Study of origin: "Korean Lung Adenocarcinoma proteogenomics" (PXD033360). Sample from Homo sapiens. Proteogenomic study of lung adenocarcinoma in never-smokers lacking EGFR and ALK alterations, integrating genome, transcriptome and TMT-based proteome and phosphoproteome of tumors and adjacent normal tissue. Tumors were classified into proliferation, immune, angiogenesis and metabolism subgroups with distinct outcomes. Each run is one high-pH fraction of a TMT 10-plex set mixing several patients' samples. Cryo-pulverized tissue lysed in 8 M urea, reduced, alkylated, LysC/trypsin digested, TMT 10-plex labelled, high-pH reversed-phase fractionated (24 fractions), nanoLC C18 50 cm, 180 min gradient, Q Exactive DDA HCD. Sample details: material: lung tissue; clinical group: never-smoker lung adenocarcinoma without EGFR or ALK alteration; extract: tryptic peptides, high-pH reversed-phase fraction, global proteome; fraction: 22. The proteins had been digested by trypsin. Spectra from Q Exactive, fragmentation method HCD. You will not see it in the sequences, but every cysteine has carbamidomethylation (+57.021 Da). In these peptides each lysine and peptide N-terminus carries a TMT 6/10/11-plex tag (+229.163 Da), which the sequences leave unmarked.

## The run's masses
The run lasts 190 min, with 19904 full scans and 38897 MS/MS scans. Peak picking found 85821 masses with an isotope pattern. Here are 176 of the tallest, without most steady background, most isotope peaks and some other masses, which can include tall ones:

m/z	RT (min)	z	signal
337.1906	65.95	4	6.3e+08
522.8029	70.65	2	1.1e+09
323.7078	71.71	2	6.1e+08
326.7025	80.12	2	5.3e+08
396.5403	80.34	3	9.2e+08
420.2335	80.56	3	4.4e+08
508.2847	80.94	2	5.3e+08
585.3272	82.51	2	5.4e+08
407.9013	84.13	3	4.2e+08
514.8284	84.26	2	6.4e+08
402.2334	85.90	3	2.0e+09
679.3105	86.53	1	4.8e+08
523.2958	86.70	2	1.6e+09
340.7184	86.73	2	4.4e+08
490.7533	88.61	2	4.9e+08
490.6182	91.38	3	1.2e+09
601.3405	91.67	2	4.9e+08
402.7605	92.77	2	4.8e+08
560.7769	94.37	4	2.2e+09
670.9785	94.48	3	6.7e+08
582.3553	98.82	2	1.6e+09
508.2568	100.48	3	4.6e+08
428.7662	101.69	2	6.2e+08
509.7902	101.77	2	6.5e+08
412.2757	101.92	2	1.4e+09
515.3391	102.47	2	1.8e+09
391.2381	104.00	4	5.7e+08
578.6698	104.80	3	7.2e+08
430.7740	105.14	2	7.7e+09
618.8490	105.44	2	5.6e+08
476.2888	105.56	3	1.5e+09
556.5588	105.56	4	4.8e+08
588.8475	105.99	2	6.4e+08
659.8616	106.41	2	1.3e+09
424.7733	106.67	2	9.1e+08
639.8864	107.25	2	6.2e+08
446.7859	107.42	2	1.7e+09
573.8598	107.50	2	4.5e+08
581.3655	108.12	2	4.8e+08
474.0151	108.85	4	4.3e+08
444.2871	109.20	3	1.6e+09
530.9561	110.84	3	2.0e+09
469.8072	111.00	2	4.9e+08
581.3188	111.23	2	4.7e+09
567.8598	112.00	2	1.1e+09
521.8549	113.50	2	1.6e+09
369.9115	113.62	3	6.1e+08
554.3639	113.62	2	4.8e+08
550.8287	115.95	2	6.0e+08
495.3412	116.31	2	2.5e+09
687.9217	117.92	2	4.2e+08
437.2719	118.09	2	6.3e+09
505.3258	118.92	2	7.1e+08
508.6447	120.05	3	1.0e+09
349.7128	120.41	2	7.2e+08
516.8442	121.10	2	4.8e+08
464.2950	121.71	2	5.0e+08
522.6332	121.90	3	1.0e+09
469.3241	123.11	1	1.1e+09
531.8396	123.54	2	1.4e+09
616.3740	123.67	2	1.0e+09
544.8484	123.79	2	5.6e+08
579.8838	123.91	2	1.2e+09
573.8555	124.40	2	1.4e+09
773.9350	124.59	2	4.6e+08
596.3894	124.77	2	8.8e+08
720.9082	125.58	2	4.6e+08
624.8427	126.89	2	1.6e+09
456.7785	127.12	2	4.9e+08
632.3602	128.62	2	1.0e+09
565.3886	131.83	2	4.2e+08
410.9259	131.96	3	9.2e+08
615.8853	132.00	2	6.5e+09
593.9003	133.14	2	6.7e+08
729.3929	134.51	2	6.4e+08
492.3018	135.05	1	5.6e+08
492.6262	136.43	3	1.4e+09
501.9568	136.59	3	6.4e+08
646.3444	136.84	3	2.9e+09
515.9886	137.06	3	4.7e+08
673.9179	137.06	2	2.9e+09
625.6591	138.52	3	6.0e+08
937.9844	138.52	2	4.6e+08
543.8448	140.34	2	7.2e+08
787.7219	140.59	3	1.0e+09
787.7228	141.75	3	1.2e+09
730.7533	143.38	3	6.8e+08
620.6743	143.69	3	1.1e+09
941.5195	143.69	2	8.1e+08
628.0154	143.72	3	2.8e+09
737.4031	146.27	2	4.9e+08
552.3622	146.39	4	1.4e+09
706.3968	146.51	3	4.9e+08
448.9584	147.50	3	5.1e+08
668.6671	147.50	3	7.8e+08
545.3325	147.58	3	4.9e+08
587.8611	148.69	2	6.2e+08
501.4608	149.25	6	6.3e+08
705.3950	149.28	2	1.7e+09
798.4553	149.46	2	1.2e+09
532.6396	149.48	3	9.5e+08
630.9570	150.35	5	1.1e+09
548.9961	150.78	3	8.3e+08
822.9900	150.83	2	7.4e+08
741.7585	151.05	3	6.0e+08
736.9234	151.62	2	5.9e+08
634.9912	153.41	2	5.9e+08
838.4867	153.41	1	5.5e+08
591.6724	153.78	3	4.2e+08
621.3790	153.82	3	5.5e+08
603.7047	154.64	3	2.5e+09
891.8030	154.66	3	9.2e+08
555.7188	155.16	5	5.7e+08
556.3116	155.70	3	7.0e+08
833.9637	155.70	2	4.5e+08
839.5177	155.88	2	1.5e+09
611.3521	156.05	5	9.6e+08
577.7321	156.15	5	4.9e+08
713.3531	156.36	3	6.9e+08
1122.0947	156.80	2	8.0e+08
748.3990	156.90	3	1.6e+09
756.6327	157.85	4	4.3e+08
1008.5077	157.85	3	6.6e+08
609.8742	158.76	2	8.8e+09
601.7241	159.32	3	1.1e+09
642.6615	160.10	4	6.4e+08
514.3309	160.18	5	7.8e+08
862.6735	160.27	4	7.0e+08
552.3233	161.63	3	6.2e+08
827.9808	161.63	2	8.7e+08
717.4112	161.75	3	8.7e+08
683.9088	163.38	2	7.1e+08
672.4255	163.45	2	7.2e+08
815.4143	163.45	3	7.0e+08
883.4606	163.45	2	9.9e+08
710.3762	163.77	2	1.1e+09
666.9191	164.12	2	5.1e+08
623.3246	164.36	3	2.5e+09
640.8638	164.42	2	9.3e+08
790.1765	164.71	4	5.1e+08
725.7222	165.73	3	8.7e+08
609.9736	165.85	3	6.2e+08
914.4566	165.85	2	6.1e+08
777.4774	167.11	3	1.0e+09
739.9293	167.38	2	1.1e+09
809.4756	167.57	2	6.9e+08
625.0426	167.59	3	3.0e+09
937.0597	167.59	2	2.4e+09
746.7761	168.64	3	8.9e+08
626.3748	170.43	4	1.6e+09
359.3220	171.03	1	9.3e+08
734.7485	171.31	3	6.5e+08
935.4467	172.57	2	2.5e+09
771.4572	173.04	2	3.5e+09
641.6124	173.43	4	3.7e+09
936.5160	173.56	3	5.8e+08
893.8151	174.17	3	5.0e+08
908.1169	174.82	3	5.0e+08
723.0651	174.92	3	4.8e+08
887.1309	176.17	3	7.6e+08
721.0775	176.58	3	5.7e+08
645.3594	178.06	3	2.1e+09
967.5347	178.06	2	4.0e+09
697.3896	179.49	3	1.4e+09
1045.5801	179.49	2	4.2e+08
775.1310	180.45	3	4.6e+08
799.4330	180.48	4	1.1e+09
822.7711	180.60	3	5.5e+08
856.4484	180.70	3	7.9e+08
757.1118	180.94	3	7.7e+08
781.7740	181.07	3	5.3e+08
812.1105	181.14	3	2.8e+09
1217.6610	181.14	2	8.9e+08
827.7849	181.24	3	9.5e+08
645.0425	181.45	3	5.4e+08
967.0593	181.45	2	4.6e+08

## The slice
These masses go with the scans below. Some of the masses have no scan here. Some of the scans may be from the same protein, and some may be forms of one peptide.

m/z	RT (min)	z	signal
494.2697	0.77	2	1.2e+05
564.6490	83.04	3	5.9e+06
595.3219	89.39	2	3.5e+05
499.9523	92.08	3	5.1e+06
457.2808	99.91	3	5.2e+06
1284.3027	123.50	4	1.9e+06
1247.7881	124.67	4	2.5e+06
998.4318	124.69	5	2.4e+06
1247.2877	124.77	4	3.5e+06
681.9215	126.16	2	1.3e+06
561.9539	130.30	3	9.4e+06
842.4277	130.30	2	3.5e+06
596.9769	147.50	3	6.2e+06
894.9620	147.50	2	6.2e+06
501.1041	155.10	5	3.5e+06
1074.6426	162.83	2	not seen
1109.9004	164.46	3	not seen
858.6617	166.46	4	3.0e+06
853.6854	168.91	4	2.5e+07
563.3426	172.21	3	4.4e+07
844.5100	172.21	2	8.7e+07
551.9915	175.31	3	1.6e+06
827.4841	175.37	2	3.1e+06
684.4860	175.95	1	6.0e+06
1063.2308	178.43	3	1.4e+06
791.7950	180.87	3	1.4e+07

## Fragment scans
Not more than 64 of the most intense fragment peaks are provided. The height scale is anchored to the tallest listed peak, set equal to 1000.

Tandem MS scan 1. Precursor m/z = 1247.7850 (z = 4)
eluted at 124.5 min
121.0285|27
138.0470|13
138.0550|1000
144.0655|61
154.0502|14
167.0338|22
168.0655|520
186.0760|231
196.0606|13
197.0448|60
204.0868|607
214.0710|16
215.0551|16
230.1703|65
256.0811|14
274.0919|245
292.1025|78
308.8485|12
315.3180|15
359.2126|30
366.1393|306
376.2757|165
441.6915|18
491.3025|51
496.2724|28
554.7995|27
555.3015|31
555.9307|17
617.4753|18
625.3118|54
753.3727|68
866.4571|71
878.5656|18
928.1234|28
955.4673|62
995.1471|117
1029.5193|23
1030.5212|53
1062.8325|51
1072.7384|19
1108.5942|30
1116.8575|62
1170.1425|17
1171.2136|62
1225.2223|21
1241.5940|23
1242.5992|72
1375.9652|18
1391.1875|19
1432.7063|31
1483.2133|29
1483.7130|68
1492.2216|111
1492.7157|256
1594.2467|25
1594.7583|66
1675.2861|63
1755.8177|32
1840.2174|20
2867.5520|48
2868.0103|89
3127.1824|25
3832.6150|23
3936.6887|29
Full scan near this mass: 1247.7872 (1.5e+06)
Fragment assignments: 138.0550 [ox HexNAc fragment], 144.0655 [ox HexNAc fragment], 168.0655 [ox HexNAc-2H2O], 186.0760 [ox HexNAc-H2O], 204.0868 [ox HexNAc], 230.1703 [cleaved tag], 274.0919 [ox NeuAc-H2O], 292.1025 [ox NeuAc], 359.2126 [b(1)], 366.1393 [ox HexHexNAc], 376.2757 [y(1)], 491.3025 [y(2)], 496.2724 [b(2)], 554.7995 [y(7)^2], 555.3015 [y(7)^2 13C], 625.3118 [b(3)], 753.3727 [b(5)], 866.4571 [b(6)], 995.1471 [Y1^3], 1029.5193 [b(7)], 1062.8325 [Y2^3], 1108.5942 [y(7)], 1116.8575 [Y3^3], 1241.5940 [b(9)], 1492.2216 [Y1^2], 1492.7157 [Y1^2 13C], 1755.8177 [Y4^2]
Match: EHEGAIYPDNTTDFQRADDK plus an N-glycan near 2206 Da; its composition is open, taking the precursor as the M+2 isotope peak
P(correct): 90%
Not ruled out: nothing close
Protein: Ceruloplasmin (CP, P00450)

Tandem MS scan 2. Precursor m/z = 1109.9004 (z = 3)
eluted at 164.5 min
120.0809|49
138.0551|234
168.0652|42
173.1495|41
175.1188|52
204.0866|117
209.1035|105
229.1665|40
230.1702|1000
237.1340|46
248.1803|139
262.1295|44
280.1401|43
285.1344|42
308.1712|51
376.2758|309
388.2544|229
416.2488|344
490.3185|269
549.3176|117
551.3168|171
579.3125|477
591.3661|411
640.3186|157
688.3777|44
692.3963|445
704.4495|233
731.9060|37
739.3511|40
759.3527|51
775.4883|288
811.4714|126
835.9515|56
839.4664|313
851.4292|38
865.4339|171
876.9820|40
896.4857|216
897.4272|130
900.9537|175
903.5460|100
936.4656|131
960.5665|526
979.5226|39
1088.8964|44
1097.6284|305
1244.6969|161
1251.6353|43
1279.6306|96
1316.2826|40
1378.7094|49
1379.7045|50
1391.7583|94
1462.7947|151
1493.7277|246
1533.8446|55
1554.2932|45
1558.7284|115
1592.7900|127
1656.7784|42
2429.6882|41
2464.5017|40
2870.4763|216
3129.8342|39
Fragment assignments: 120.0809 [Imm-F], 209.1035 [int. HA], 230.1702 [cleaved tag], 237.1340 [int. VH], 280.1401 [int. HAA], 285.1344 [int. FH], 308.1712 [int. VHA], 376.2758 [y(1)], 416.2488 [b(1)], 490.3185 [y(2)], 549.3176 [y(8)^2], 551.3168 [a(2)], 579.3125 [b(2)], 591.3661 [y(3)], 692.3963 [b(3)], 704.4495 [y(4)], 731.9060 [y(11)^2], 775.4883 [y(5)], 811.4714 [a(4)], 835.9515 [y(13)^2], 839.4664 [b(4)], 896.4857 [b(5)], 897.4272 [b(13)^2], 903.5460 [y(6)], 960.5665 [y(7)], 979.5226 [b(6)-CH4SO], 1097.6284 [y(8)], 1244.6969 [y(9)], 1279.6306 [b(9)-CH4SO], 1391.7583 [y(10)], 1462.7947 [y(11)], 1493.7277 [b(11)-CH4SO], 1533.8446 [y(12)], 1592.7900 [b(12)-CH4SO], 1656.7784 [b(12)]
Match: WYLFGM(ox)GNEVDVHAAFFHGQALTNK picked at isotope +1
P(correct): 99%
Not ruled out: nothing close
Protein: Ceruloplasmin (CP, P00450)

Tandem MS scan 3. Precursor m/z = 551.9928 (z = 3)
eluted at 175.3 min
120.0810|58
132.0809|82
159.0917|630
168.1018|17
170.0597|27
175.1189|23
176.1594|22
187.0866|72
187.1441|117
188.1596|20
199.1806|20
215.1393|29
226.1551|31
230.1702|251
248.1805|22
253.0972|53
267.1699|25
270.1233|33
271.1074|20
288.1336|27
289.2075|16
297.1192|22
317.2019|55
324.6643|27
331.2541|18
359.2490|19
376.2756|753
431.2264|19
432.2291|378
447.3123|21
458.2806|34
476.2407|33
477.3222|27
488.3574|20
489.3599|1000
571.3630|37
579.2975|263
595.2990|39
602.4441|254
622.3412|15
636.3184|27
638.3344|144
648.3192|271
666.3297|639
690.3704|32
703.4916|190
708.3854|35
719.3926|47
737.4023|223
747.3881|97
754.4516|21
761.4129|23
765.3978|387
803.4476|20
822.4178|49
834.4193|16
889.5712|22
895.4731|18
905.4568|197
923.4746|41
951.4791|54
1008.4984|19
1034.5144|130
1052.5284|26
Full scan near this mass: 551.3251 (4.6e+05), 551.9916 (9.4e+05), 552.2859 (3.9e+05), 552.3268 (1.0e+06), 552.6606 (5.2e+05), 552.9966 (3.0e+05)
Fragment assignments: 120.0810 [Imm-F], 159.0917 [Imm-W], 187.1441 [int. TI-CO], 215.1393 [int. TI], 230.1702 [cleaved tag], 270.1233 [int. WT-H2O], 288.1336 [int. WT], 289.2075 [a(1)], 317.2019 [b(1)], 359.2490 [y(1)-NH3], 376.2756 [y(1)], 432.2291 [b(2)], 489.3599 [y(2)], 579.2975 [b(3)], 602.4441 [y(3)], 638.3344 [a(4)], 648.3192 [b(4)-H2O], 666.3297 [b(4)], 703.4916 [y(4)], 737.4023 [a(5)], 747.3881 [b(5)-H2O], 765.3978 [b(5)], 889.5712 [y(5)], 951.4791 [b(6)], 1034.5144 [b(7)-H2O], 1052.5284 [b(7)]
Match: SDFSVWTILK
P(correct): 99%
Not ruled out: nothing close
Protein: Oxysterol-binding protein-related protein 2 (OSBPL2, Q9H1P3)

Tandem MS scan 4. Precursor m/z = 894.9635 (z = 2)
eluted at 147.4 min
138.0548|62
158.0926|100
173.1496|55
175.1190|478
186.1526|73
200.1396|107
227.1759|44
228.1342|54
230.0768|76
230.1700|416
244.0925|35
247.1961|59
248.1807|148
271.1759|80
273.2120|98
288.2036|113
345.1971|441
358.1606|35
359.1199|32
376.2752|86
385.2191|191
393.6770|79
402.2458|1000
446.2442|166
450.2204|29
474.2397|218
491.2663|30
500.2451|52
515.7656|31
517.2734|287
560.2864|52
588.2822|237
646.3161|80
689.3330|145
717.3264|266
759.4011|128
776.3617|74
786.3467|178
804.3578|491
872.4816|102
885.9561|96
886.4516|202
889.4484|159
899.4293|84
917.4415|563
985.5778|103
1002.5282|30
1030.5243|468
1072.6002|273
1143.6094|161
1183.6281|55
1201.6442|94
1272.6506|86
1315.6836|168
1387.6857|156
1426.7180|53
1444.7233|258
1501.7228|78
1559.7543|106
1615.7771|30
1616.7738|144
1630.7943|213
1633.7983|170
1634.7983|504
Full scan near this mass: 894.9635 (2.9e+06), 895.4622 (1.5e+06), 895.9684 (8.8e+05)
Fragment assignments: 158.0926 [y(1)-NH3], 175.1190 [y(1)], 200.1396 [int. NI-CO], 227.1759 [int. LL], 228.1342 [int. NI], 230.0768 [int. DN], 230.1700 [cleaved tag], 244.0925 [int. EN], 271.1759 [y(2)-NH3], 288.2036 [y(2)], 345.1971 [b(1)], 358.1606 [int. LED], 359.1199 [int. EDN], 385.2191 [y(3)-NH3], 402.2458 [y(3)], 446.2442 [a(2)], 474.2397 [b(2)], 500.2451 [y(4)-NH3], 517.2734 [y(4)], 560.2864 [a(3)], 588.2822 [b(3)], 646.3161 [y(5)], 689.3330 [a(4)], 717.3264 [b(4)], 759.4011 [y(6)], 776.3617 [a(5)], 786.3467 [b(5)-H2O], 804.3578 [b(5)], 872.4816 [y(7)], 885.9561 [precursor-H2O^2], 886.4516 [precursor-NH3^2], 889.4484 [a(6)], 899.4293 [b(6)-H2O], 917.4415 [b(6)], 1002.5282 [a(7)], 1030.5243 [b(7)], 1072.6002 [y(9)], 1143.6094 [b(8)], 1183.6281 [y(10)-H2O], 1201.6442 [y(10)], 1272.6506 [b(9)], 1315.6836 [y(11)], 1387.6857 [b(10)], 1426.7180 [y(12)-H2O], 1444.7233 [y(12)], 1501.7228 [b(11)]
Match: DENESLLLEDNIR
P(correct): 99%
Not ruled out: nothing close
Protein: Ceruloplasmin (CP, P00450)

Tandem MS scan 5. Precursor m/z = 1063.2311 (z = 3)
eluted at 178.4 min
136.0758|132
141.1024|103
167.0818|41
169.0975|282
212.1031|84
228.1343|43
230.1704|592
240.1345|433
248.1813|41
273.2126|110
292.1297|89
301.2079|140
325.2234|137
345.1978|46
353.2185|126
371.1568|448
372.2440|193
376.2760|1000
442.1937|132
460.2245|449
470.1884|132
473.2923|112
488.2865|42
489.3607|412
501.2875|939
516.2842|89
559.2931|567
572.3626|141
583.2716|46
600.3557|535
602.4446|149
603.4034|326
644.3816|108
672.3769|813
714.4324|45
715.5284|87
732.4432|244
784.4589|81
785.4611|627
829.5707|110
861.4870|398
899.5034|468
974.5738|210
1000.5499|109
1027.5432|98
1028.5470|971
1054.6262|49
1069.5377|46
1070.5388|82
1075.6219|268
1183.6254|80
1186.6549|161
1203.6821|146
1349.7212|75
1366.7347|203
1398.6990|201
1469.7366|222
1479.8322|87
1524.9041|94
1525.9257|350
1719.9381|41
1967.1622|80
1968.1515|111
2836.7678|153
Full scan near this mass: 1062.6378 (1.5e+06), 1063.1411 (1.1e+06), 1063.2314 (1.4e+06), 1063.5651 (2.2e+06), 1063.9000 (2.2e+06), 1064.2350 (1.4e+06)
Fragment assignments: 136.0758 [Imm-Y], 141.1024 [int. AP-CO], 169.0975 [int. AP], 228.1343 [int. LN], 230.1704 [cleaved tag], 240.1345 [int. APA], 292.1297 [int. YQ], 345.1978 [b(1)], 353.2185 [int. PAAL], 371.1568 [int. PSAD], 376.2760 [y(1)], 442.1937 [int. PSADA], 460.2245 [b(2)], 489.3607 [y(2)], 516.2842 [int. PAALY], 559.2931 [b(3)], 603.4034 [y(3)], 644.3816 [a(4)], 672.3769 [b(4)], 714.4324 [y(4)-H2O], 732.4432 [y(4)], 785.4611 [b(5)], 861.4870 [y(5)], 899.5034 [b(6)], 974.5738 [y(6)], 1000.5499 [a(7)], 1028.5470 [b(7)], 1075.6219 [y(7)], 1186.6549 [y(8)-NH3], 1203.6821 [y(8)], 1349.7212 [y(9)-NH3], 1366.7347 [y(9)], 1398.6990 [b(11)], 1469.7366 [b(12)], 1479.8322 [y(10)]
Match: DDVILNEPSADAPAALYQTIEENIK
P(correct): 99%
Not ruled out: nothing close
Protein: Integral membrane protein 2B (ITM2B, Q9Y287)

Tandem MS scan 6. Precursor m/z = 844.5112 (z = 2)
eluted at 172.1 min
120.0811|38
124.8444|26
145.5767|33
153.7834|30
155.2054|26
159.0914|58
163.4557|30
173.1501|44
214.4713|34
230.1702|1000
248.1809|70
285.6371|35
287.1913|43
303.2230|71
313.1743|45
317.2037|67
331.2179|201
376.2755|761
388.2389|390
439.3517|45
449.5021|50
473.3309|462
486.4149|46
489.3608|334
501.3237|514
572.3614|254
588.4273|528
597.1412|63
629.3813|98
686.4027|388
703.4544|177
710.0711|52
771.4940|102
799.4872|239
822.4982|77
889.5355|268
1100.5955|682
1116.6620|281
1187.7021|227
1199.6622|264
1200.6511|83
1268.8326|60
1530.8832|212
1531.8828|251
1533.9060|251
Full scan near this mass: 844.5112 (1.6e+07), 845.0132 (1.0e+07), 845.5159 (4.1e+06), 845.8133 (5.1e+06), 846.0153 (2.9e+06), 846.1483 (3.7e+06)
Fragment assignments: 159.0914 [Imm-W], 230.1702 [cleaved tag], 303.2230 [a(1)], 331.2179 [b(1)], 376.2755 [y(1)], 388.2389 [b(2)], 473.3309 [a(3)], 489.3608 [y(2)], 501.3237 [b(3)], 572.3614 [b(4)], 588.4273 [y(3)], 629.3813 [b(5)], 686.4027 [b(6)], 703.4544 [y(4)], 771.4940 [a(7)], 799.4872 [b(7)], 889.5355 [y(5)], 1100.5955 [b(9)], 1116.6620 [y(8)], 1187.7021 [y(9)], 1199.6622 [b(10)]
Match: TGIAGGLWDVLK
P(correct): 99%
Not ruled out: nothing close
Protein: Macrophage mannose receptor 1 (MRC1, P22897)

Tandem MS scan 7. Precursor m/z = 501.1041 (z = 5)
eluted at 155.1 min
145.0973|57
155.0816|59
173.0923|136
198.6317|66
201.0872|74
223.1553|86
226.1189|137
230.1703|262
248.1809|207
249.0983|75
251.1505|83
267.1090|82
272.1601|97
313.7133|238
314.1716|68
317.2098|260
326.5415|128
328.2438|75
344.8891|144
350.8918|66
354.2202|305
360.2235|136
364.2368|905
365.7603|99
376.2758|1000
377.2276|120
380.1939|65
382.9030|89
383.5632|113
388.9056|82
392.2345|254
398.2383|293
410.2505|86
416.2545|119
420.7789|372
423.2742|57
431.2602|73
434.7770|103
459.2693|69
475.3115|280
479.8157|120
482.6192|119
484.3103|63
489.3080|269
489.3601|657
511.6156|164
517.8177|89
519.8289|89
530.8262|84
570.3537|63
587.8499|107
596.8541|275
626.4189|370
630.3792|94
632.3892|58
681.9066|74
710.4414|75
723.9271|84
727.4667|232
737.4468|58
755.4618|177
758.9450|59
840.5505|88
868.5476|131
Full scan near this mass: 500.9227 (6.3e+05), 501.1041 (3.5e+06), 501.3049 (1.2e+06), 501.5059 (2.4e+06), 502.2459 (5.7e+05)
Fragment assignments: 145.0973 [int. AT-CO], 155.0816 [int. AT-H2O], 173.0923 [int. AT], 223.1553 [int. LH-CO], 230.1703 [cleaved tag], 249.0983 [int. EH-H2O], 251.1505 [int. LH], 267.1090 [int. EH], 272.1601 [int. VAT], 313.7133 [y(3)^2], 326.5415 [b(6)^3], 360.2235 [b(7)^3], 364.2368 [b(4)^2], 376.2758 [y(1)], 380.1939 [int. LEH], 398.2383 [b(8)^3], 420.7789 [b(5)^2], 431.2602 [b(9)^3], 434.7770 [y(5)^2], 484.3103 [y(6)^2], 489.3080 [b(6)^2], 489.3601 [y(2)], 519.8289 [y(7)^2], 530.8262 [b(7)-H2O^2], 570.3537 [y(8)^2], 587.8499 [b(8)-H2O^2], 596.8541 [b(8)^2], 626.4189 [y(3)], 681.9066 [b(10)^2], 710.4414 [b(4)-NH3], 727.4667 [b(4)], 737.4468 [y(4)-H2O], 755.4618 [y(4)], 758.9450 [b(12)-H2O^2], 840.5505 [b(5)], 868.5476 [y(5)]
Match: RLIDLHTNVATAVLEHIK
P(correct): 99%
Not ruled out: nothing close
Protein: Sec1 family domain-containing protein 1 (SCFD1, Q8WVM8)

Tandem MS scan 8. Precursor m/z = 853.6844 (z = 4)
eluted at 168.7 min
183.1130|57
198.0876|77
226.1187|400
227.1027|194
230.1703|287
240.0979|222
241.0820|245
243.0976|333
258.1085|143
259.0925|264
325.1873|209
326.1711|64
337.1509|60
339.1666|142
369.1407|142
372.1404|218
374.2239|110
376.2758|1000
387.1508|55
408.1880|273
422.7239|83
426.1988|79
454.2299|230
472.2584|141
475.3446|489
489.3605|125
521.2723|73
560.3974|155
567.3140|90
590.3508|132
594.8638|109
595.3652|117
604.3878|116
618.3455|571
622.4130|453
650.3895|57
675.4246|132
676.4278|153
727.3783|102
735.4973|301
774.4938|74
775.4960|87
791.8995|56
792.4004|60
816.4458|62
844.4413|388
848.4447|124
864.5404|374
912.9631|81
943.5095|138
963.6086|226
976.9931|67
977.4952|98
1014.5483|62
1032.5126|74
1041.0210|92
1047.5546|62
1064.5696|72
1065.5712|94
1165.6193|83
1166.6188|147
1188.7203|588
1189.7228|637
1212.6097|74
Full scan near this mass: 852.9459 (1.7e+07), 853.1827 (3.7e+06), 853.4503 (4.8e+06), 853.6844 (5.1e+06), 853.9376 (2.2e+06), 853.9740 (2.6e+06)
Fragment assignments: 230.1703 [cleaved tag], 326.1711 [int. PEV], 374.2239 [b(2)], 376.2758 [y(1)], 475.3446 [y(2)], 590.3508 [a(4)], 604.3878 [y(3)], 618.3455 [b(4)], 727.3783 [y(10)^2], 791.8995 [y(11)^2], 792.4004 [y(11)^2 13C], 816.4458 [a(6)], 844.4413 [b(6)], 912.9631 [y(13)^2], 943.5095 [b(7)], 976.9931 [y(14)^2], 977.4952 [y(14)^2 13C], 1014.5483 [b(8)], 1032.5126 [y(15)-NH3^2], 1041.0210 [y(15)^2], 1047.5546 [y(7)], 1212.6097 [b(10)-H2O]
Match: GSPFPEVAESVQQELESYRAQEDEVK picked at isotope +2
P(correct): 98%
Not ruled out: nothing close
Protein: Sec1 family domain-containing protein 1 (SCFD1, Q8WVM8)

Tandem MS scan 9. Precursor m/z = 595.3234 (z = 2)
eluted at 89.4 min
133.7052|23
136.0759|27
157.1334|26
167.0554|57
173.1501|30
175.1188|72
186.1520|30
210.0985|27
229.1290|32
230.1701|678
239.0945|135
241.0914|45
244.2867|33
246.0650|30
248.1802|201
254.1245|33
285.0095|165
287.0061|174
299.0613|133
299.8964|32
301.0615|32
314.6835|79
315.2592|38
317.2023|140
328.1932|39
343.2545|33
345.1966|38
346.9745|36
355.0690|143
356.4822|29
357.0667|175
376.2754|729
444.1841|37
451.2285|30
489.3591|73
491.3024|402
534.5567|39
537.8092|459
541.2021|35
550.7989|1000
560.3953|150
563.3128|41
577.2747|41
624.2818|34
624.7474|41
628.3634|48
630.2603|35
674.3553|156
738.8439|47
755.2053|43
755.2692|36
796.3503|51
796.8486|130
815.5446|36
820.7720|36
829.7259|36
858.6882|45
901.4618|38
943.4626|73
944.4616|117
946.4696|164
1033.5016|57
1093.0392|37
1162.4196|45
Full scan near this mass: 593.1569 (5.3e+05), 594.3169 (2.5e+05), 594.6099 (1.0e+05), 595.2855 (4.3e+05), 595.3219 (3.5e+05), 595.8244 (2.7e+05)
Fragment assignments: none
Match: unassigned

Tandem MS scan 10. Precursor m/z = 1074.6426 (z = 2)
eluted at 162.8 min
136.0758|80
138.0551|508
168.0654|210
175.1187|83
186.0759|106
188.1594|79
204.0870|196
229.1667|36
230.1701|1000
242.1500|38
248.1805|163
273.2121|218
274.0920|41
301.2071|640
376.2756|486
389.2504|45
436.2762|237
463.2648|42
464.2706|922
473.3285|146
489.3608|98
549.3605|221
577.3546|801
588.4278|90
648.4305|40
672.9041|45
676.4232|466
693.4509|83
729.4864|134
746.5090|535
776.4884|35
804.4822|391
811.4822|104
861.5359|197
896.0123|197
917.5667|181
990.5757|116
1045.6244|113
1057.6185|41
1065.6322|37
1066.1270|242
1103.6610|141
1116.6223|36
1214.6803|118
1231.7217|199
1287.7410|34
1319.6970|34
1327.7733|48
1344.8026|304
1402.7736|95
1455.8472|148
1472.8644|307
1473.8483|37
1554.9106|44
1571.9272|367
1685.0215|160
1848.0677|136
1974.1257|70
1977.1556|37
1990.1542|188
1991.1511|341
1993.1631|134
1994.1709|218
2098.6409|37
Fragment assignments: 136.0758 [Imm-Y], 230.1701 [cleaved tag], 242.1500 [int. QL], 273.2121 [a(1)], 301.2071 [b(1)], 376.2756 [y(1)], 436.2762 [a(2)], 464.2706 [b(2)], 549.3605 [a(3)], 577.3546 [b(3)], 648.4305 [a(4)], 672.9041 [y(9)^2], 676.4232 [b(4)], 729.4864 [y(4)-NH3], 746.5090 [y(4)], 776.4884 [a(5)], 804.4822 [b(5)], 861.5359 [y(5)], 917.5667 [b(6)], 990.5757 [y(6)], 1045.6244 [b(7)], 1065.6322 [precursor-H2O^2], 1066.1270 [precursor-NH3^2], 1103.6610 [y(7)], 1231.7217 [y(8)], 1287.7410 [b(9)], 1327.7733 [y(9)-NH3], 1344.8026 [y(9)], 1402.7736 [b(10)], 1455.8472 [y(10)-NH3], 1472.8644 [y(10)], 1554.9106 [y(11)-NH3], 1571.9272 [y(11)], 1685.0215 [y(12)], 1848.0677 [y(13)]
Match: AYIVQLQIEDLTRK
P(correct): 99%
Not ruled out: nothing close
Protein: Isoform 4 of Splicing factor 1 (SF1, Q15637-4) (or a close relative)

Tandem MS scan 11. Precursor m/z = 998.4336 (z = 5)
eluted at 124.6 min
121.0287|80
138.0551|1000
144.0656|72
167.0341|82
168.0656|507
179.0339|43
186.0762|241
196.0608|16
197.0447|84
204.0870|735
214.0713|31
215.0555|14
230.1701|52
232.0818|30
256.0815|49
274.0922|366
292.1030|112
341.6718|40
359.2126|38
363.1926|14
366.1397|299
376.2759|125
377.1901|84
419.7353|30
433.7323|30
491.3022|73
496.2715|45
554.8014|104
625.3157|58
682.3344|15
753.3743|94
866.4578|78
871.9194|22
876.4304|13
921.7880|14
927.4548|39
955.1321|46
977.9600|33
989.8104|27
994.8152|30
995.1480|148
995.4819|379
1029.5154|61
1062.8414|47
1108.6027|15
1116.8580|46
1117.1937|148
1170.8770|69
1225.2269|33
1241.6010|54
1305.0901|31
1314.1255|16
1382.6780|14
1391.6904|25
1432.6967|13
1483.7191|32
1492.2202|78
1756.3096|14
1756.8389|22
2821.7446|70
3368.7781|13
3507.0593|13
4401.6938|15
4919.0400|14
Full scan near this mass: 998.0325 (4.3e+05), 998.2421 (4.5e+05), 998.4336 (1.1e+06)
Fragment assignments: 138.0551 [ox HexNAc fragment], 144.0656 [ox HexNAc fragment], 168.0656 [ox HexNAc-2H2O], 186.0762 [ox HexNAc-H2O], 204.0870 [ox HexNAc], 230.1701 [cleaved tag], 274.0922 [ox NeuAc-H2O], 292.1030 [ox NeuAc], 341.6718 [b(4)^2], 359.2126 [b(1)], 366.1397 [ox HexHexNAc], 376.2759 [y(1)], 377.1901 [b(5)^2], 433.7323 [b(6)^2], 491.3022 [y(2)], 496.2715 [b(2)], 554.8014 [y(7)^2], 625.3157 [b(3)], 682.3344 [b(4)], 753.3743 [b(5)], 866.4578 [b(6)], 876.4304 [y(13)^2], 927.4548 [Y0^3], 995.1480 [Y1^3], 995.4819 [Y1^3 13C], 1029.5154 [b(7)], 1062.8414 [Y2^3], 1108.6027 [y(7)], 1116.8580 [Y3^3], 1117.1937 [Y3^3 13C], 1170.8770 [Y4^3], 1241.6010 [b(9)], 1492.2202 [Y1^2]
Match: EHEGAIYPDNTTDFQRADDK, glycosylated (about 2206 Da of glycan, composition uncertain), taking the precursor as the M+2 isotope peak
P(correct): 90%
Not ruled out: nothing close
Protein: Ceruloplasmin (CP, P00450)

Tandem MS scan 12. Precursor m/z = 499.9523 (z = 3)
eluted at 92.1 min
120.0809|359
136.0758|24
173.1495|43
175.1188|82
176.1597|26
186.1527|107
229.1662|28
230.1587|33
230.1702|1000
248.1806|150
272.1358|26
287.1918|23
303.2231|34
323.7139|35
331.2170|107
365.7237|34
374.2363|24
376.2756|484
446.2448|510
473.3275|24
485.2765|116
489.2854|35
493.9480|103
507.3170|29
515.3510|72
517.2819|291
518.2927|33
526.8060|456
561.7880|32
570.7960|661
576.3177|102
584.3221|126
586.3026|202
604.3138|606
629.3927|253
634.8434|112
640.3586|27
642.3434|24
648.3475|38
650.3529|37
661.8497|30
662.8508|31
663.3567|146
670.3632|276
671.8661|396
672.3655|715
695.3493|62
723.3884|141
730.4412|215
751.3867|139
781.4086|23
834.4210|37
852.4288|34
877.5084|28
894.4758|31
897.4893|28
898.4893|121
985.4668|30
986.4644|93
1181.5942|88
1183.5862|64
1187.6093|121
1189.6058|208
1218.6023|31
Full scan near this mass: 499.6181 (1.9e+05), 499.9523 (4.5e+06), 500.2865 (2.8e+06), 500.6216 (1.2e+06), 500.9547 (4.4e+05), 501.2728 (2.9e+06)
Fragment assignments: 120.0809 [Imm-F], 230.1702 [cleaved tag], 303.2231 [a(1)], 323.7139 [y(3)^2], 331.2170 [b(1)], 365.7237 [y(4)-NH3^2], 374.2363 [y(4)^2], 376.2756 [y(1)], 446.2448 [b(2)], 489.2854 [a(3)], 493.9480 [precursor-H2O^3], 515.3510 [y(2)-NH3], 517.2819 [b(3)], 518.2927 [y(7)-NH3^2], 526.8060 [y(7)^2], 561.7880 [b(8)^2], 576.3177 [a(4)], 584.3221 [y(8)^2], 586.3026 [b(4)-H2O], 604.3138 [b(4)], 629.3927 [y(3)-NH3], 723.3884 [a(5)], 730.4412 [y(4)-NH3], 751.3867 [b(5)], 834.4210 [b(6)-H2O], 852.4288 [b(6)], 877.5084 [y(5)-NH3]
Match: TDASFTNRK
P(correct): 99%
Not ruled out: nothing close
Protein: Ceruloplasmin (CP, P00450)

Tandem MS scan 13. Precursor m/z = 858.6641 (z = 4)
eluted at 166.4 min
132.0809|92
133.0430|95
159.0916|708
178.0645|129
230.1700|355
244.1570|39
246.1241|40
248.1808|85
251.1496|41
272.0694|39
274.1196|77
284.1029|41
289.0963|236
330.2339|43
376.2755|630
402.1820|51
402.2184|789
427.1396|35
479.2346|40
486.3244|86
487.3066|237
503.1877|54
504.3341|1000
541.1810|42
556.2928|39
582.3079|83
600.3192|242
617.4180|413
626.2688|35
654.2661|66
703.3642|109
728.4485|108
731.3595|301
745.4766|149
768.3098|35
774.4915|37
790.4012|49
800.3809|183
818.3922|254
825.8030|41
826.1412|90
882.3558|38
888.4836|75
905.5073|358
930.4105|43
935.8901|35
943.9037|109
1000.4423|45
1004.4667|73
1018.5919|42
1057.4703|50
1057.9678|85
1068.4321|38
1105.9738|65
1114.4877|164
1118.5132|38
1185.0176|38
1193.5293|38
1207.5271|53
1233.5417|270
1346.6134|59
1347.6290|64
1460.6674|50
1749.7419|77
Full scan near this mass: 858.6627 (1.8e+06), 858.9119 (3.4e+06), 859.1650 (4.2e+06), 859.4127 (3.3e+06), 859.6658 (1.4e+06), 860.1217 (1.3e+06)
Fragment assignments: 133.0430 [Imm-C(cam)], 159.0916 [Imm-W], 230.1700 [cleaved tag], 244.1570 [y(2)-NH3^2], 246.1241 [int. SW-CO], 251.1496 [int. HL], 274.1196 [int. SW], 289.0963 [int. CQ], 376.2755 [y(1)], 402.1820 [int. ICQ], 402.2184 [b(2)], 427.1396 [int. CEH], 479.2346 [int. HLNN], 486.3244 [y(2)-H2O], 487.3066 [y(2)-NH3], 503.1877 [int. SWND], 504.3341 [y(2)], 541.1810 [int. NCEH], 582.3079 [b(4)-H2O], 600.3192 [b(4)], 617.4180 [y(3)], 703.3642 [a(5)], 728.4485 [y(4)-NH3], 731.3595 [b(5)], 745.4766 [y(4)], 790.4012 [a(6)], 800.3809 [b(6)-H2O], 818.3922 [b(6)], 888.4836 [y(5)-NH3], 905.5073 [y(5)], 943.9037 [b(14)^2], 1000.4423 [b(15)^2], 1004.4667 [b(7)], 1018.5919 [y(6)], 1057.4703 [b(16)^2], 1057.9678 [b(16)^2 13C], 1105.9738 [b(17)-NH3^2], 1114.4877 [b(17)^2], 1118.5132 [b(8)], 1207.5271 [b(18)^2], 1233.5417 [b(9)], 1346.6134 [b(10)], 1460.6674 [b(11)], 1749.7419 [b(13)]
Match: GDPTMSWNDINCEHLNNWICQIQK
P(correct): 99%
Not ruled out: nothing close
Protein: Macrophage mannose receptor 1 (MRC1, P22897)

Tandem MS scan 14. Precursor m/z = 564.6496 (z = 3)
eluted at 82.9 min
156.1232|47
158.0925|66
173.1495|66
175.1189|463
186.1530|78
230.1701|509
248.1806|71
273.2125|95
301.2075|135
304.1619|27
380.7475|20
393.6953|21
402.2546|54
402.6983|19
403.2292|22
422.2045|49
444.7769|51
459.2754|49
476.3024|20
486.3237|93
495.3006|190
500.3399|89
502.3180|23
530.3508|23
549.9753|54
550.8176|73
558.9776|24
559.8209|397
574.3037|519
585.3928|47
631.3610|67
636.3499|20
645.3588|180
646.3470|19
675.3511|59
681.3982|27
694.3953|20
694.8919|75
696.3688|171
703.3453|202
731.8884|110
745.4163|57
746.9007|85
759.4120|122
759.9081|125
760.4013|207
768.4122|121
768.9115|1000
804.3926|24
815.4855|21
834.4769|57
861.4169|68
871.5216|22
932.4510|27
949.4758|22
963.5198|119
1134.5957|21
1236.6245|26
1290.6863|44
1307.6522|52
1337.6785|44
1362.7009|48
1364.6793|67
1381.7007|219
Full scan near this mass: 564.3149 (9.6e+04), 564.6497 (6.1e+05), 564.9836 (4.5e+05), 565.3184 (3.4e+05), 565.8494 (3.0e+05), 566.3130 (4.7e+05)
Fragment assignments: 158.0925 [y(1)-NH3], 175.1189 [y(1)], 230.1701 [cleaved tag], 273.2125 [a(1)], 301.2075 [b(1)], 304.1619 [y(2)], 380.7475 [y(4)^2], 402.2546 [b(2)], 403.2292 [y(3)], 444.7769 [y(6)^2], 459.2754 [b(3)], 486.3237 [int. GAK], 495.3006 [y(7)^2], 550.8176 [y(8)-H2O^2], 558.9776 [precursor-NH3^3], 559.8209 [y(8)^2], 574.3037 [b(4)], 585.3928 [int. GAKV], 636.3499 [b(9)-H2O^2], 645.3588 [b(9)^2], 675.3511 [a(5)], 694.8919 [b(10)^2], 696.3688 [y(11)^2], 703.3453 [b(5)], 759.4120 [b(11)^2], 759.9081 [b(11)^2 13C], 804.3926 [b(6)], 861.4169 [b(7)], 871.5216 [y(6)-NH3], 932.4510 [b(8)], 1290.6863 [y(10)]
Match: ATGDETGAKVER
P(correct): 99%
Not ruled out: nothing close
Protein: Small ribosomal subunit protein eS1 (RPS3A, P61247)

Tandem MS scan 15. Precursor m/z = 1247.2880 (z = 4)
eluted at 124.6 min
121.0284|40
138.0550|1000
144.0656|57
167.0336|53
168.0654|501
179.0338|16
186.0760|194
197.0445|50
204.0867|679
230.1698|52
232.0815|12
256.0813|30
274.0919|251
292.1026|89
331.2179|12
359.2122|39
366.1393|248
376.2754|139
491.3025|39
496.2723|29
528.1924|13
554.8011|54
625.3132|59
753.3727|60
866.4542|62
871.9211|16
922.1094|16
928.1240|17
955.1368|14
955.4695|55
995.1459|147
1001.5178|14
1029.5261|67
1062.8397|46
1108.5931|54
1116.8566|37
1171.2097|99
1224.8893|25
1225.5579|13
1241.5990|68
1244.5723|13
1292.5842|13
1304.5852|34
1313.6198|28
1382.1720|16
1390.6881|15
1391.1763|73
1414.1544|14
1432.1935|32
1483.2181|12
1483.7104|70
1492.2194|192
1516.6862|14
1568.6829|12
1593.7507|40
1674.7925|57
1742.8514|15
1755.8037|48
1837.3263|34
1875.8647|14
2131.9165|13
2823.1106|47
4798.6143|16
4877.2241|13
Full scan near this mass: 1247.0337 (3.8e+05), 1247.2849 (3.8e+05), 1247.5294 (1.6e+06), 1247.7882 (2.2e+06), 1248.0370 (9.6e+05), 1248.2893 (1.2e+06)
Fragment assignments: 138.0550 [ox HexNAc fragment], 144.0656 [ox HexNAc fragment], 168.0654 [ox HexNAc-2H2O], 186.0760 [ox HexNAc-H2O], 204.0867 [ox HexNAc], 230.1698 [cleaved tag], 274.0919 [ox NeuAc-H2O], 292.1026 [ox NeuAc], 331.2179 [a(1)], 359.2122 [b(1)], 366.1393 [ox HexHexNAc], 376.2754 [y(1)], 491.3025 [y(2)], 496.2723 [b(2)], 528.1924 [ox Hex2HexNAc], 554.8011 [y(7)^2], 625.3132 [b(3)], 753.3727 [b(5)], 866.4542 [b(6)], 995.1459 [Y1^3], 1001.5178 [a(7)], 1029.5261 [b(7)], 1062.8397 [Y2^3], 1108.5931 [y(7)], 1116.8566 [Y3^3], 1224.8893 [Y5^3], 1241.5990 [b(9)], 1390.6881 [Y0^2], 1492.2194 [Y1^2], 1593.7507 [Y2^2], 1674.7925 [Y3^2], 1755.8037 [Y4^2]
Match: EHEGAIYPDN(HexNAc4Hex5NeuAc2)TTDFQRADDK picked at isotope +1
P(correct): 90%
Not ruled out: nothing close
Protein: Ceruloplasmin (CP, P00450)

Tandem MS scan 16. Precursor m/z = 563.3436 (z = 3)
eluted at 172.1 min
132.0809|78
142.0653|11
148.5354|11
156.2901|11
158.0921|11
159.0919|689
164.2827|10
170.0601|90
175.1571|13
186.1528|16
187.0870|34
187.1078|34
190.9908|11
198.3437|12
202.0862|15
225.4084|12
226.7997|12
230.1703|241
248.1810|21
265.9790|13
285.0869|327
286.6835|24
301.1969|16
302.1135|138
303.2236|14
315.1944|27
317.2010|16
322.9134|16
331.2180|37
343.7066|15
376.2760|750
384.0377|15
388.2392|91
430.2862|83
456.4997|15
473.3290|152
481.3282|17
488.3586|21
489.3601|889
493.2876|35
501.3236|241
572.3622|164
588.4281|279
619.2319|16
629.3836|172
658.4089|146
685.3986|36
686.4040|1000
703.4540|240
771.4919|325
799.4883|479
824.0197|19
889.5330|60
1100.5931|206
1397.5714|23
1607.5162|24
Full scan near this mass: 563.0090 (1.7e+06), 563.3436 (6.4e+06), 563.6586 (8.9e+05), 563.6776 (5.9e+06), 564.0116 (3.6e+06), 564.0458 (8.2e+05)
The same neutral mass as scan 6, at another charge and at about the same time. Shared peaks include scan 6's b(6), b(7), b(9), y(1), y(2), y(3), y(4) and y(5).
Fragment assignments: 159.0919 [Imm-W], 230.1703 [cleaved tag], 302.1135 [int. WD], 303.2236 [a(1)], 331.2180 [b(1)], 376.2760 [y(1)], 388.2392 [b(2)], 473.3290 [a(3)], 489.3601 [y(2)], 501.3236 [b(3)], 572.3622 [b(4)], 588.4281 [y(3)], 629.3836 [b(5)], 658.4089 [a(6)], 686.4040 [b(6)], 703.4540 [y(4)], 771.4919 [a(7)], 799.4883 [b(7)], 889.5330 [y(5)], 1100.5931 [b(9)]
Match: TGIAGGLWDVLK
P(correct): 99%
Not ruled out: nothing close
Protein: Macrophage mannose receptor 1 (MRC1, P22897)

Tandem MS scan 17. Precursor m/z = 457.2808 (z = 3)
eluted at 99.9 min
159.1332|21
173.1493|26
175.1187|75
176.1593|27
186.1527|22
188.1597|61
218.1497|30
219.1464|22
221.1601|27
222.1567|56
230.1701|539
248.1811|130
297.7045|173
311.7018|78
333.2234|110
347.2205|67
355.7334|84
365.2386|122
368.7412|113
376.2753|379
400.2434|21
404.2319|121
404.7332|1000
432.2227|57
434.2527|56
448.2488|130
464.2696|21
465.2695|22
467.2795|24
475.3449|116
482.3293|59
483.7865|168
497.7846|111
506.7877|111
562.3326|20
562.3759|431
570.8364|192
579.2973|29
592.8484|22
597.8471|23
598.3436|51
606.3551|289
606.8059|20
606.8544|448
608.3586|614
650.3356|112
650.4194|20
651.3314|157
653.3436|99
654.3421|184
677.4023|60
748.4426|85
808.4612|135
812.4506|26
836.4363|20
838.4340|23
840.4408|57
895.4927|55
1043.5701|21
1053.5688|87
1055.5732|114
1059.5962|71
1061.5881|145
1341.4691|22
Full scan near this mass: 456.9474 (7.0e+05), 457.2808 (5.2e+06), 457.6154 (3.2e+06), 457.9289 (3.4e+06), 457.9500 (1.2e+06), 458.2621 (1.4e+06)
Fragment assignments: 230.1701 [cleaved tag], 376.2753 [y(1)], 404.7332 [b(5)^2], 448.2488 [b(6)^2], 475.3449 [y(2)], 497.7846 [b(7)^2], 562.3759 [y(3)], 808.4612 [b(5)], 895.4927 [b(6)]
Match: GRVHESVK
P(correct): 35%
Not ruled out: nothing close
Protein: Ryanodine receptor 3 (RYR3, Q15413), if the peptide is right

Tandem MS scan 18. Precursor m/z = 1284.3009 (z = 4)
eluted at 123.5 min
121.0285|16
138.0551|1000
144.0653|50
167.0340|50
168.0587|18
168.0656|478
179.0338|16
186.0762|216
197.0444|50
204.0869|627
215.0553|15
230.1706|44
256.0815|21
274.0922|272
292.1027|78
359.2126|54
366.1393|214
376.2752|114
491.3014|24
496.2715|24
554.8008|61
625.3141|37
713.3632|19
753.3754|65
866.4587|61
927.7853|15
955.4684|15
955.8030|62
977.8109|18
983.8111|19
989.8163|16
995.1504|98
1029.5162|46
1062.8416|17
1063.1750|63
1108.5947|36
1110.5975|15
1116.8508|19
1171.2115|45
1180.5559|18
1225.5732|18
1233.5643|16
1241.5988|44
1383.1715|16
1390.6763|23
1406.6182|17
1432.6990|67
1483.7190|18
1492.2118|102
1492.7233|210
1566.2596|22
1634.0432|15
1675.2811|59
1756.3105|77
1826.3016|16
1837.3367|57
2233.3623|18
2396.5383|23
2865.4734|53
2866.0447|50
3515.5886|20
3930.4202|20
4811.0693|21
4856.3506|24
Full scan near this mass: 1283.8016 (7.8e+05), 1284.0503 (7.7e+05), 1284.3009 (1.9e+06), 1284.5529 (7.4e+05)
Fragment assignments: 138.0551 [ox HexNAc fragment], 144.0653 [ox HexNAc fragment], 168.0656 [ox HexNAc-2H2O], 186.0762 [ox HexNAc-H2O], 204.0869 [ox HexNAc], 230.1706 [cleaved tag], 359.2126 [b(1)], 366.1393 [ox HexHexNAc], 376.2752 [y(1)], 491.3014 [y(2)], 496.2715 [b(2)], 554.8008 [y(7)^2], 625.3141 [b(3)], 713.3632 [y(10)^2], 753.3754 [b(5)], 866.4587 [b(6)], 995.1504 [Y1^3], 1029.5162 [b(7)], 1062.8416 [Y2^3], 1063.1750 [Y2^3 13C], 1108.5947 [y(7)], 1116.8508 [Y3^3], 1241.5988 [b(9)], 1390.6763 [Y0^2], 1492.2118 [Y1^2], 1492.7233 [Y1^2 13C]
Match: EHEGAIYPDNTTDFQRADDK with an N-glycan of about 2353 Da, composition not settled, taking the precursor as the M+1 isotope peak
P(correct): 90%
Not ruled out: nothing close
Protein: Ceruloplasmin (CP, P00450)

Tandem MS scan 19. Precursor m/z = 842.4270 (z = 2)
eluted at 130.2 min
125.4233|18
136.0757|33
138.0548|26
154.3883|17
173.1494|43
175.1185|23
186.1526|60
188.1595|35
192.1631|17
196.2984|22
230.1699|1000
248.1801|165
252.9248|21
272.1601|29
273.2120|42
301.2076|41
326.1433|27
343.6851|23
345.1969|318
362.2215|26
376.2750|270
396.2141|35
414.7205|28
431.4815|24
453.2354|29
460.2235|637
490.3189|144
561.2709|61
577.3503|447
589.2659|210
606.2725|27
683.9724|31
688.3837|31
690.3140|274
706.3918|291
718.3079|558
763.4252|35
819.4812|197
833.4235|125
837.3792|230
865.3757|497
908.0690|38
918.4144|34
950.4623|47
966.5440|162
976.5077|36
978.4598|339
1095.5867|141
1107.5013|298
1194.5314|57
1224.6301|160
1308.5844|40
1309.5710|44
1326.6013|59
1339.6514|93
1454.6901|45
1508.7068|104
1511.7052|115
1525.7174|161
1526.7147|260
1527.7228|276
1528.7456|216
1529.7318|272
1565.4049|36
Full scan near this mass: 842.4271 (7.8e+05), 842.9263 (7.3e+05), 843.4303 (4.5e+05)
Fragment assignments: 230.1699 [cleaved tag], 345.1969 [b(1)], 376.2750 [y(1)], 460.2235 [b(2)], 490.3189 [y(2)], 561.2709 [a(3)], 577.3503 [y(3)], 589.2659 [b(3)], 688.3837 [y(4)-H2O], 690.3140 [a(4)], 706.3918 [y(4)], 718.3079 [b(4)], 819.4812 [y(5)], 833.4235 [precursor-H2O^2], 837.3792 [a(5)], 865.3757 [b(5)], 950.4623 [a(6)], 966.5440 [y(6)], 978.4598 [b(6)], 1095.5867 [y(7)], 1107.5013 [b(7)], 1194.5314 [b(8)], 1224.6301 [y(8)], 1308.5844 [b(9)], 1339.6514 [y(9)]
Match: DDEEFIESNK
P(correct): 99%
Not ruled out: nothing close
Protein: Ceruloplasmin (CP, P00450)

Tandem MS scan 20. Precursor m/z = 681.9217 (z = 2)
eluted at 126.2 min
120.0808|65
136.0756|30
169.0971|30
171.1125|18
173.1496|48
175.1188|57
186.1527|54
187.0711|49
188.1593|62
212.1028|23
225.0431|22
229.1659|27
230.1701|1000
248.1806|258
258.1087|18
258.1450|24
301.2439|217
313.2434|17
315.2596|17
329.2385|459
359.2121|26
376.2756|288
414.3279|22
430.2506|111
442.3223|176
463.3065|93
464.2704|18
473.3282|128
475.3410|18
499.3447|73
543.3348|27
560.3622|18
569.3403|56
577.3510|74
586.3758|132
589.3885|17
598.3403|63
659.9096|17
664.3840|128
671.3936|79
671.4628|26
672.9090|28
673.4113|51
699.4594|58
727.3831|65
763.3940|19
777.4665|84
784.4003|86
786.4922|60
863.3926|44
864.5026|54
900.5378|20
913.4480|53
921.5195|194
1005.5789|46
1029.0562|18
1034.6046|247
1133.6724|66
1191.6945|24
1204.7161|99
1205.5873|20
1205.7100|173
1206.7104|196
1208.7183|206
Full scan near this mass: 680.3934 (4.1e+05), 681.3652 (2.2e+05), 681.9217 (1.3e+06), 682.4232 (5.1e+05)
Fragment assignments: 171.1125 [int. IG], 230.1701 [cleaved tag], 258.1450 [int. IGS], 301.2439 [a(1)], 329.2385 [b(1)], 376.2756 [y(1)], 414.3279 [a(2)], 442.3223 [b(2)], 463.3065 [y(2)], 499.3447 [b(3)], 577.3510 [y(3)], 586.3758 [b(4)], 664.3840 [y(4)], 671.4628 [a(5)], 673.4113 [precursor-NH3^2], 699.4594 [b(5)], 777.4665 [y(5)], 786.4922 [b(6)], 864.5026 [y(6)], 900.5378 [b(7)], 921.5195 [y(7)], 1034.6046 [y(8)]
Match: VIGSLSNSK
P(correct): 99%
Not ruled out: nothing close
Protein: Endothelin-converting enzyme 1 (ECE1, P42892)

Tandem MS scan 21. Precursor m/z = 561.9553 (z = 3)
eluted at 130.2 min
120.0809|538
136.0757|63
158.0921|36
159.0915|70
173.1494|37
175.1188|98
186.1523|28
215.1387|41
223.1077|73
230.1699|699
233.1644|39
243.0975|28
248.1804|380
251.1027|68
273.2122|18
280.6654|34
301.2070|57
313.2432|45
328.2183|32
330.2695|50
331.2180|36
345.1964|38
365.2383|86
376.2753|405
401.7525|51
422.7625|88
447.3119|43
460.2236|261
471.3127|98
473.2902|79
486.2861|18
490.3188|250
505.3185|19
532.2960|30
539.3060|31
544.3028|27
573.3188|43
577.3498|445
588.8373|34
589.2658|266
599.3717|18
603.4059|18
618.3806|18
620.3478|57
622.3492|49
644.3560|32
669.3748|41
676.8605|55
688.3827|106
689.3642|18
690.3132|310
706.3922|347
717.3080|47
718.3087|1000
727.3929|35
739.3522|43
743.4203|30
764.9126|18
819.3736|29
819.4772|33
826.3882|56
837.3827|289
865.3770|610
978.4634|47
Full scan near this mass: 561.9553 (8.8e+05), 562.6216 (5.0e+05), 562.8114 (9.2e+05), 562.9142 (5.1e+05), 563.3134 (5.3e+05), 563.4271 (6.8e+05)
The same neutral mass as scan 19, in a different charge state and at about the same time. Shared peaks include scan 19's b(4), b(5), b(6), y(1), y(2), y(3), y(4) and y(5).
Fragment assignments: 120.0809 [Imm-F], 230.1699 [cleaved tag], 280.6654 [y(3)-NH3^2], 345.1964 [b(1)], 376.2753 [y(1)], 460.2236 [b(2)], 473.2902 [y(2)-NH3], 490.3188 [y(2)], 577.3498 [y(3)], 589.2658 [b(3)], 688.3827 [y(4)-H2O], 689.3642 [y(4)-NH3], 690.3132 [a(4)], 706.3922 [y(4)], 718.3087 [b(4)], 819.4772 [y(5)], 837.3827 [a(5)], 865.3770 [b(5)], 978.4634 [b(6)]
Match: DDEEFIESNK
P(correct): 99%
Not ruled out: nothing close
Protein: Ceruloplasmin (CP, P00450)

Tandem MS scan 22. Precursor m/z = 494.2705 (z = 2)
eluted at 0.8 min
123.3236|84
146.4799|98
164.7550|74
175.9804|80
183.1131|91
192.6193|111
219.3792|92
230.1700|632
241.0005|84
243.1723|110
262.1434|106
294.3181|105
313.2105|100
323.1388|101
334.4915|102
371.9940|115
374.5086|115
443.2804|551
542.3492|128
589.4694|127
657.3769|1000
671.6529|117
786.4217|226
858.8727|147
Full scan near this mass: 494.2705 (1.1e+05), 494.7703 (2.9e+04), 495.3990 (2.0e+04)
Fragment assignments: none
Match: unknown

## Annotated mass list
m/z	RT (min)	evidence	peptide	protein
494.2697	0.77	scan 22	no label	-
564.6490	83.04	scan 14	ATGDETGAKVER	RPS3A
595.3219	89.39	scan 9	no label	-
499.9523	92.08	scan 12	TDASFTNRK	CP
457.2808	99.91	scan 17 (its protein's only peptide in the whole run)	GRVHESVK (only a guess)	RYR3, if the peptide is right (rests on one peptide)
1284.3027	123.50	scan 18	EHEGAIYPDNTTDFQRADDK with an N-glycan of about 2353 Da, composition not settled, taking the precursor as the M+1 isotope peak	CP
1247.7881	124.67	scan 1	EHEGAIYPDNTTDFQRADDK with an N-glycan of about 2206 Da, composition not settled, taking the precursor as the M+2 isotope peak	CP
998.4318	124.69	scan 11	EHEGAIYPDNTTDFQRADDK, glycosylated (about 2206 Da of glycan, composition uncertain), taking the precursor as the M+2 isotope peak	CP
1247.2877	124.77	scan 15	EHEGAIYPDN(HexNAc4Hex5NeuAc2)TTDFQRADDK picked at isotope +1	CP
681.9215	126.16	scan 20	VIGSLSNSK	ECE1
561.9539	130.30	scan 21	DDEEFIESNK	CP
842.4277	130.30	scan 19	DDEEFIESNK	CP
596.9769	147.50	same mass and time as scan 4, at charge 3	DENESLLLEDNIR	CP
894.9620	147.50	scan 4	DENESLLLEDNIR	CP
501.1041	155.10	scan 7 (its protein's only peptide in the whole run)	RLIDLHTNVATAVLEHIK	SCFD1 (rests on one peptide)
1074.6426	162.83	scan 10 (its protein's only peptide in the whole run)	AYIVQLQIEDLTRK	SF1 (or a close relative) (rests on one peptide)
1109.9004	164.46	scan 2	WYLFGM(ox)GNEVDVHAAFFHGQALTNK picked at isotope +1	CP
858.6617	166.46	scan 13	GDPTMSWNDINCEHLNNWICQIQK	MRC1
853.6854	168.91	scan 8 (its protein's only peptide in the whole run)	GSPFPEVAESVQQELESYRAQEDEVK picked at isotope +2	SCFD1 (rests on one peptide)
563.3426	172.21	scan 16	TGIAGGLWDVLK	MRC1
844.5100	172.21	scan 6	TGIAGGLWDVLK	MRC1
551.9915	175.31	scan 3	SDFSVWTILK	OSBPL2
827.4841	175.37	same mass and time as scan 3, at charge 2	SDFSVWTILK	OSBPL2
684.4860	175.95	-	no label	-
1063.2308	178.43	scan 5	DDVILNEPSADAPAALYQTIEENIK	ITM2B
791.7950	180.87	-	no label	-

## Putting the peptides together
- Scans 1, 2, 4, 11, 12, 15, 18, 19 and 21: 5 peptides of Ceruloplasmin (CP, P00450). These scans cover residues 129-148, 283-307, 429-437, 586-598 and 948-957 of its 1065 residues.
- Scans 6, 13 and 16: 2 peptides of Macrophage mannose receptor 1 (MRC1, P22897). These scans cover residues 605-616 and 758-781 of its 1456 residues.
- Scans 7 and 8: 2 peptides of Sec1 family domain-containing protein 1 (SCFD1, Q8WVM8). These scans cover residues 331-356 and 397-414 of its 642 residues.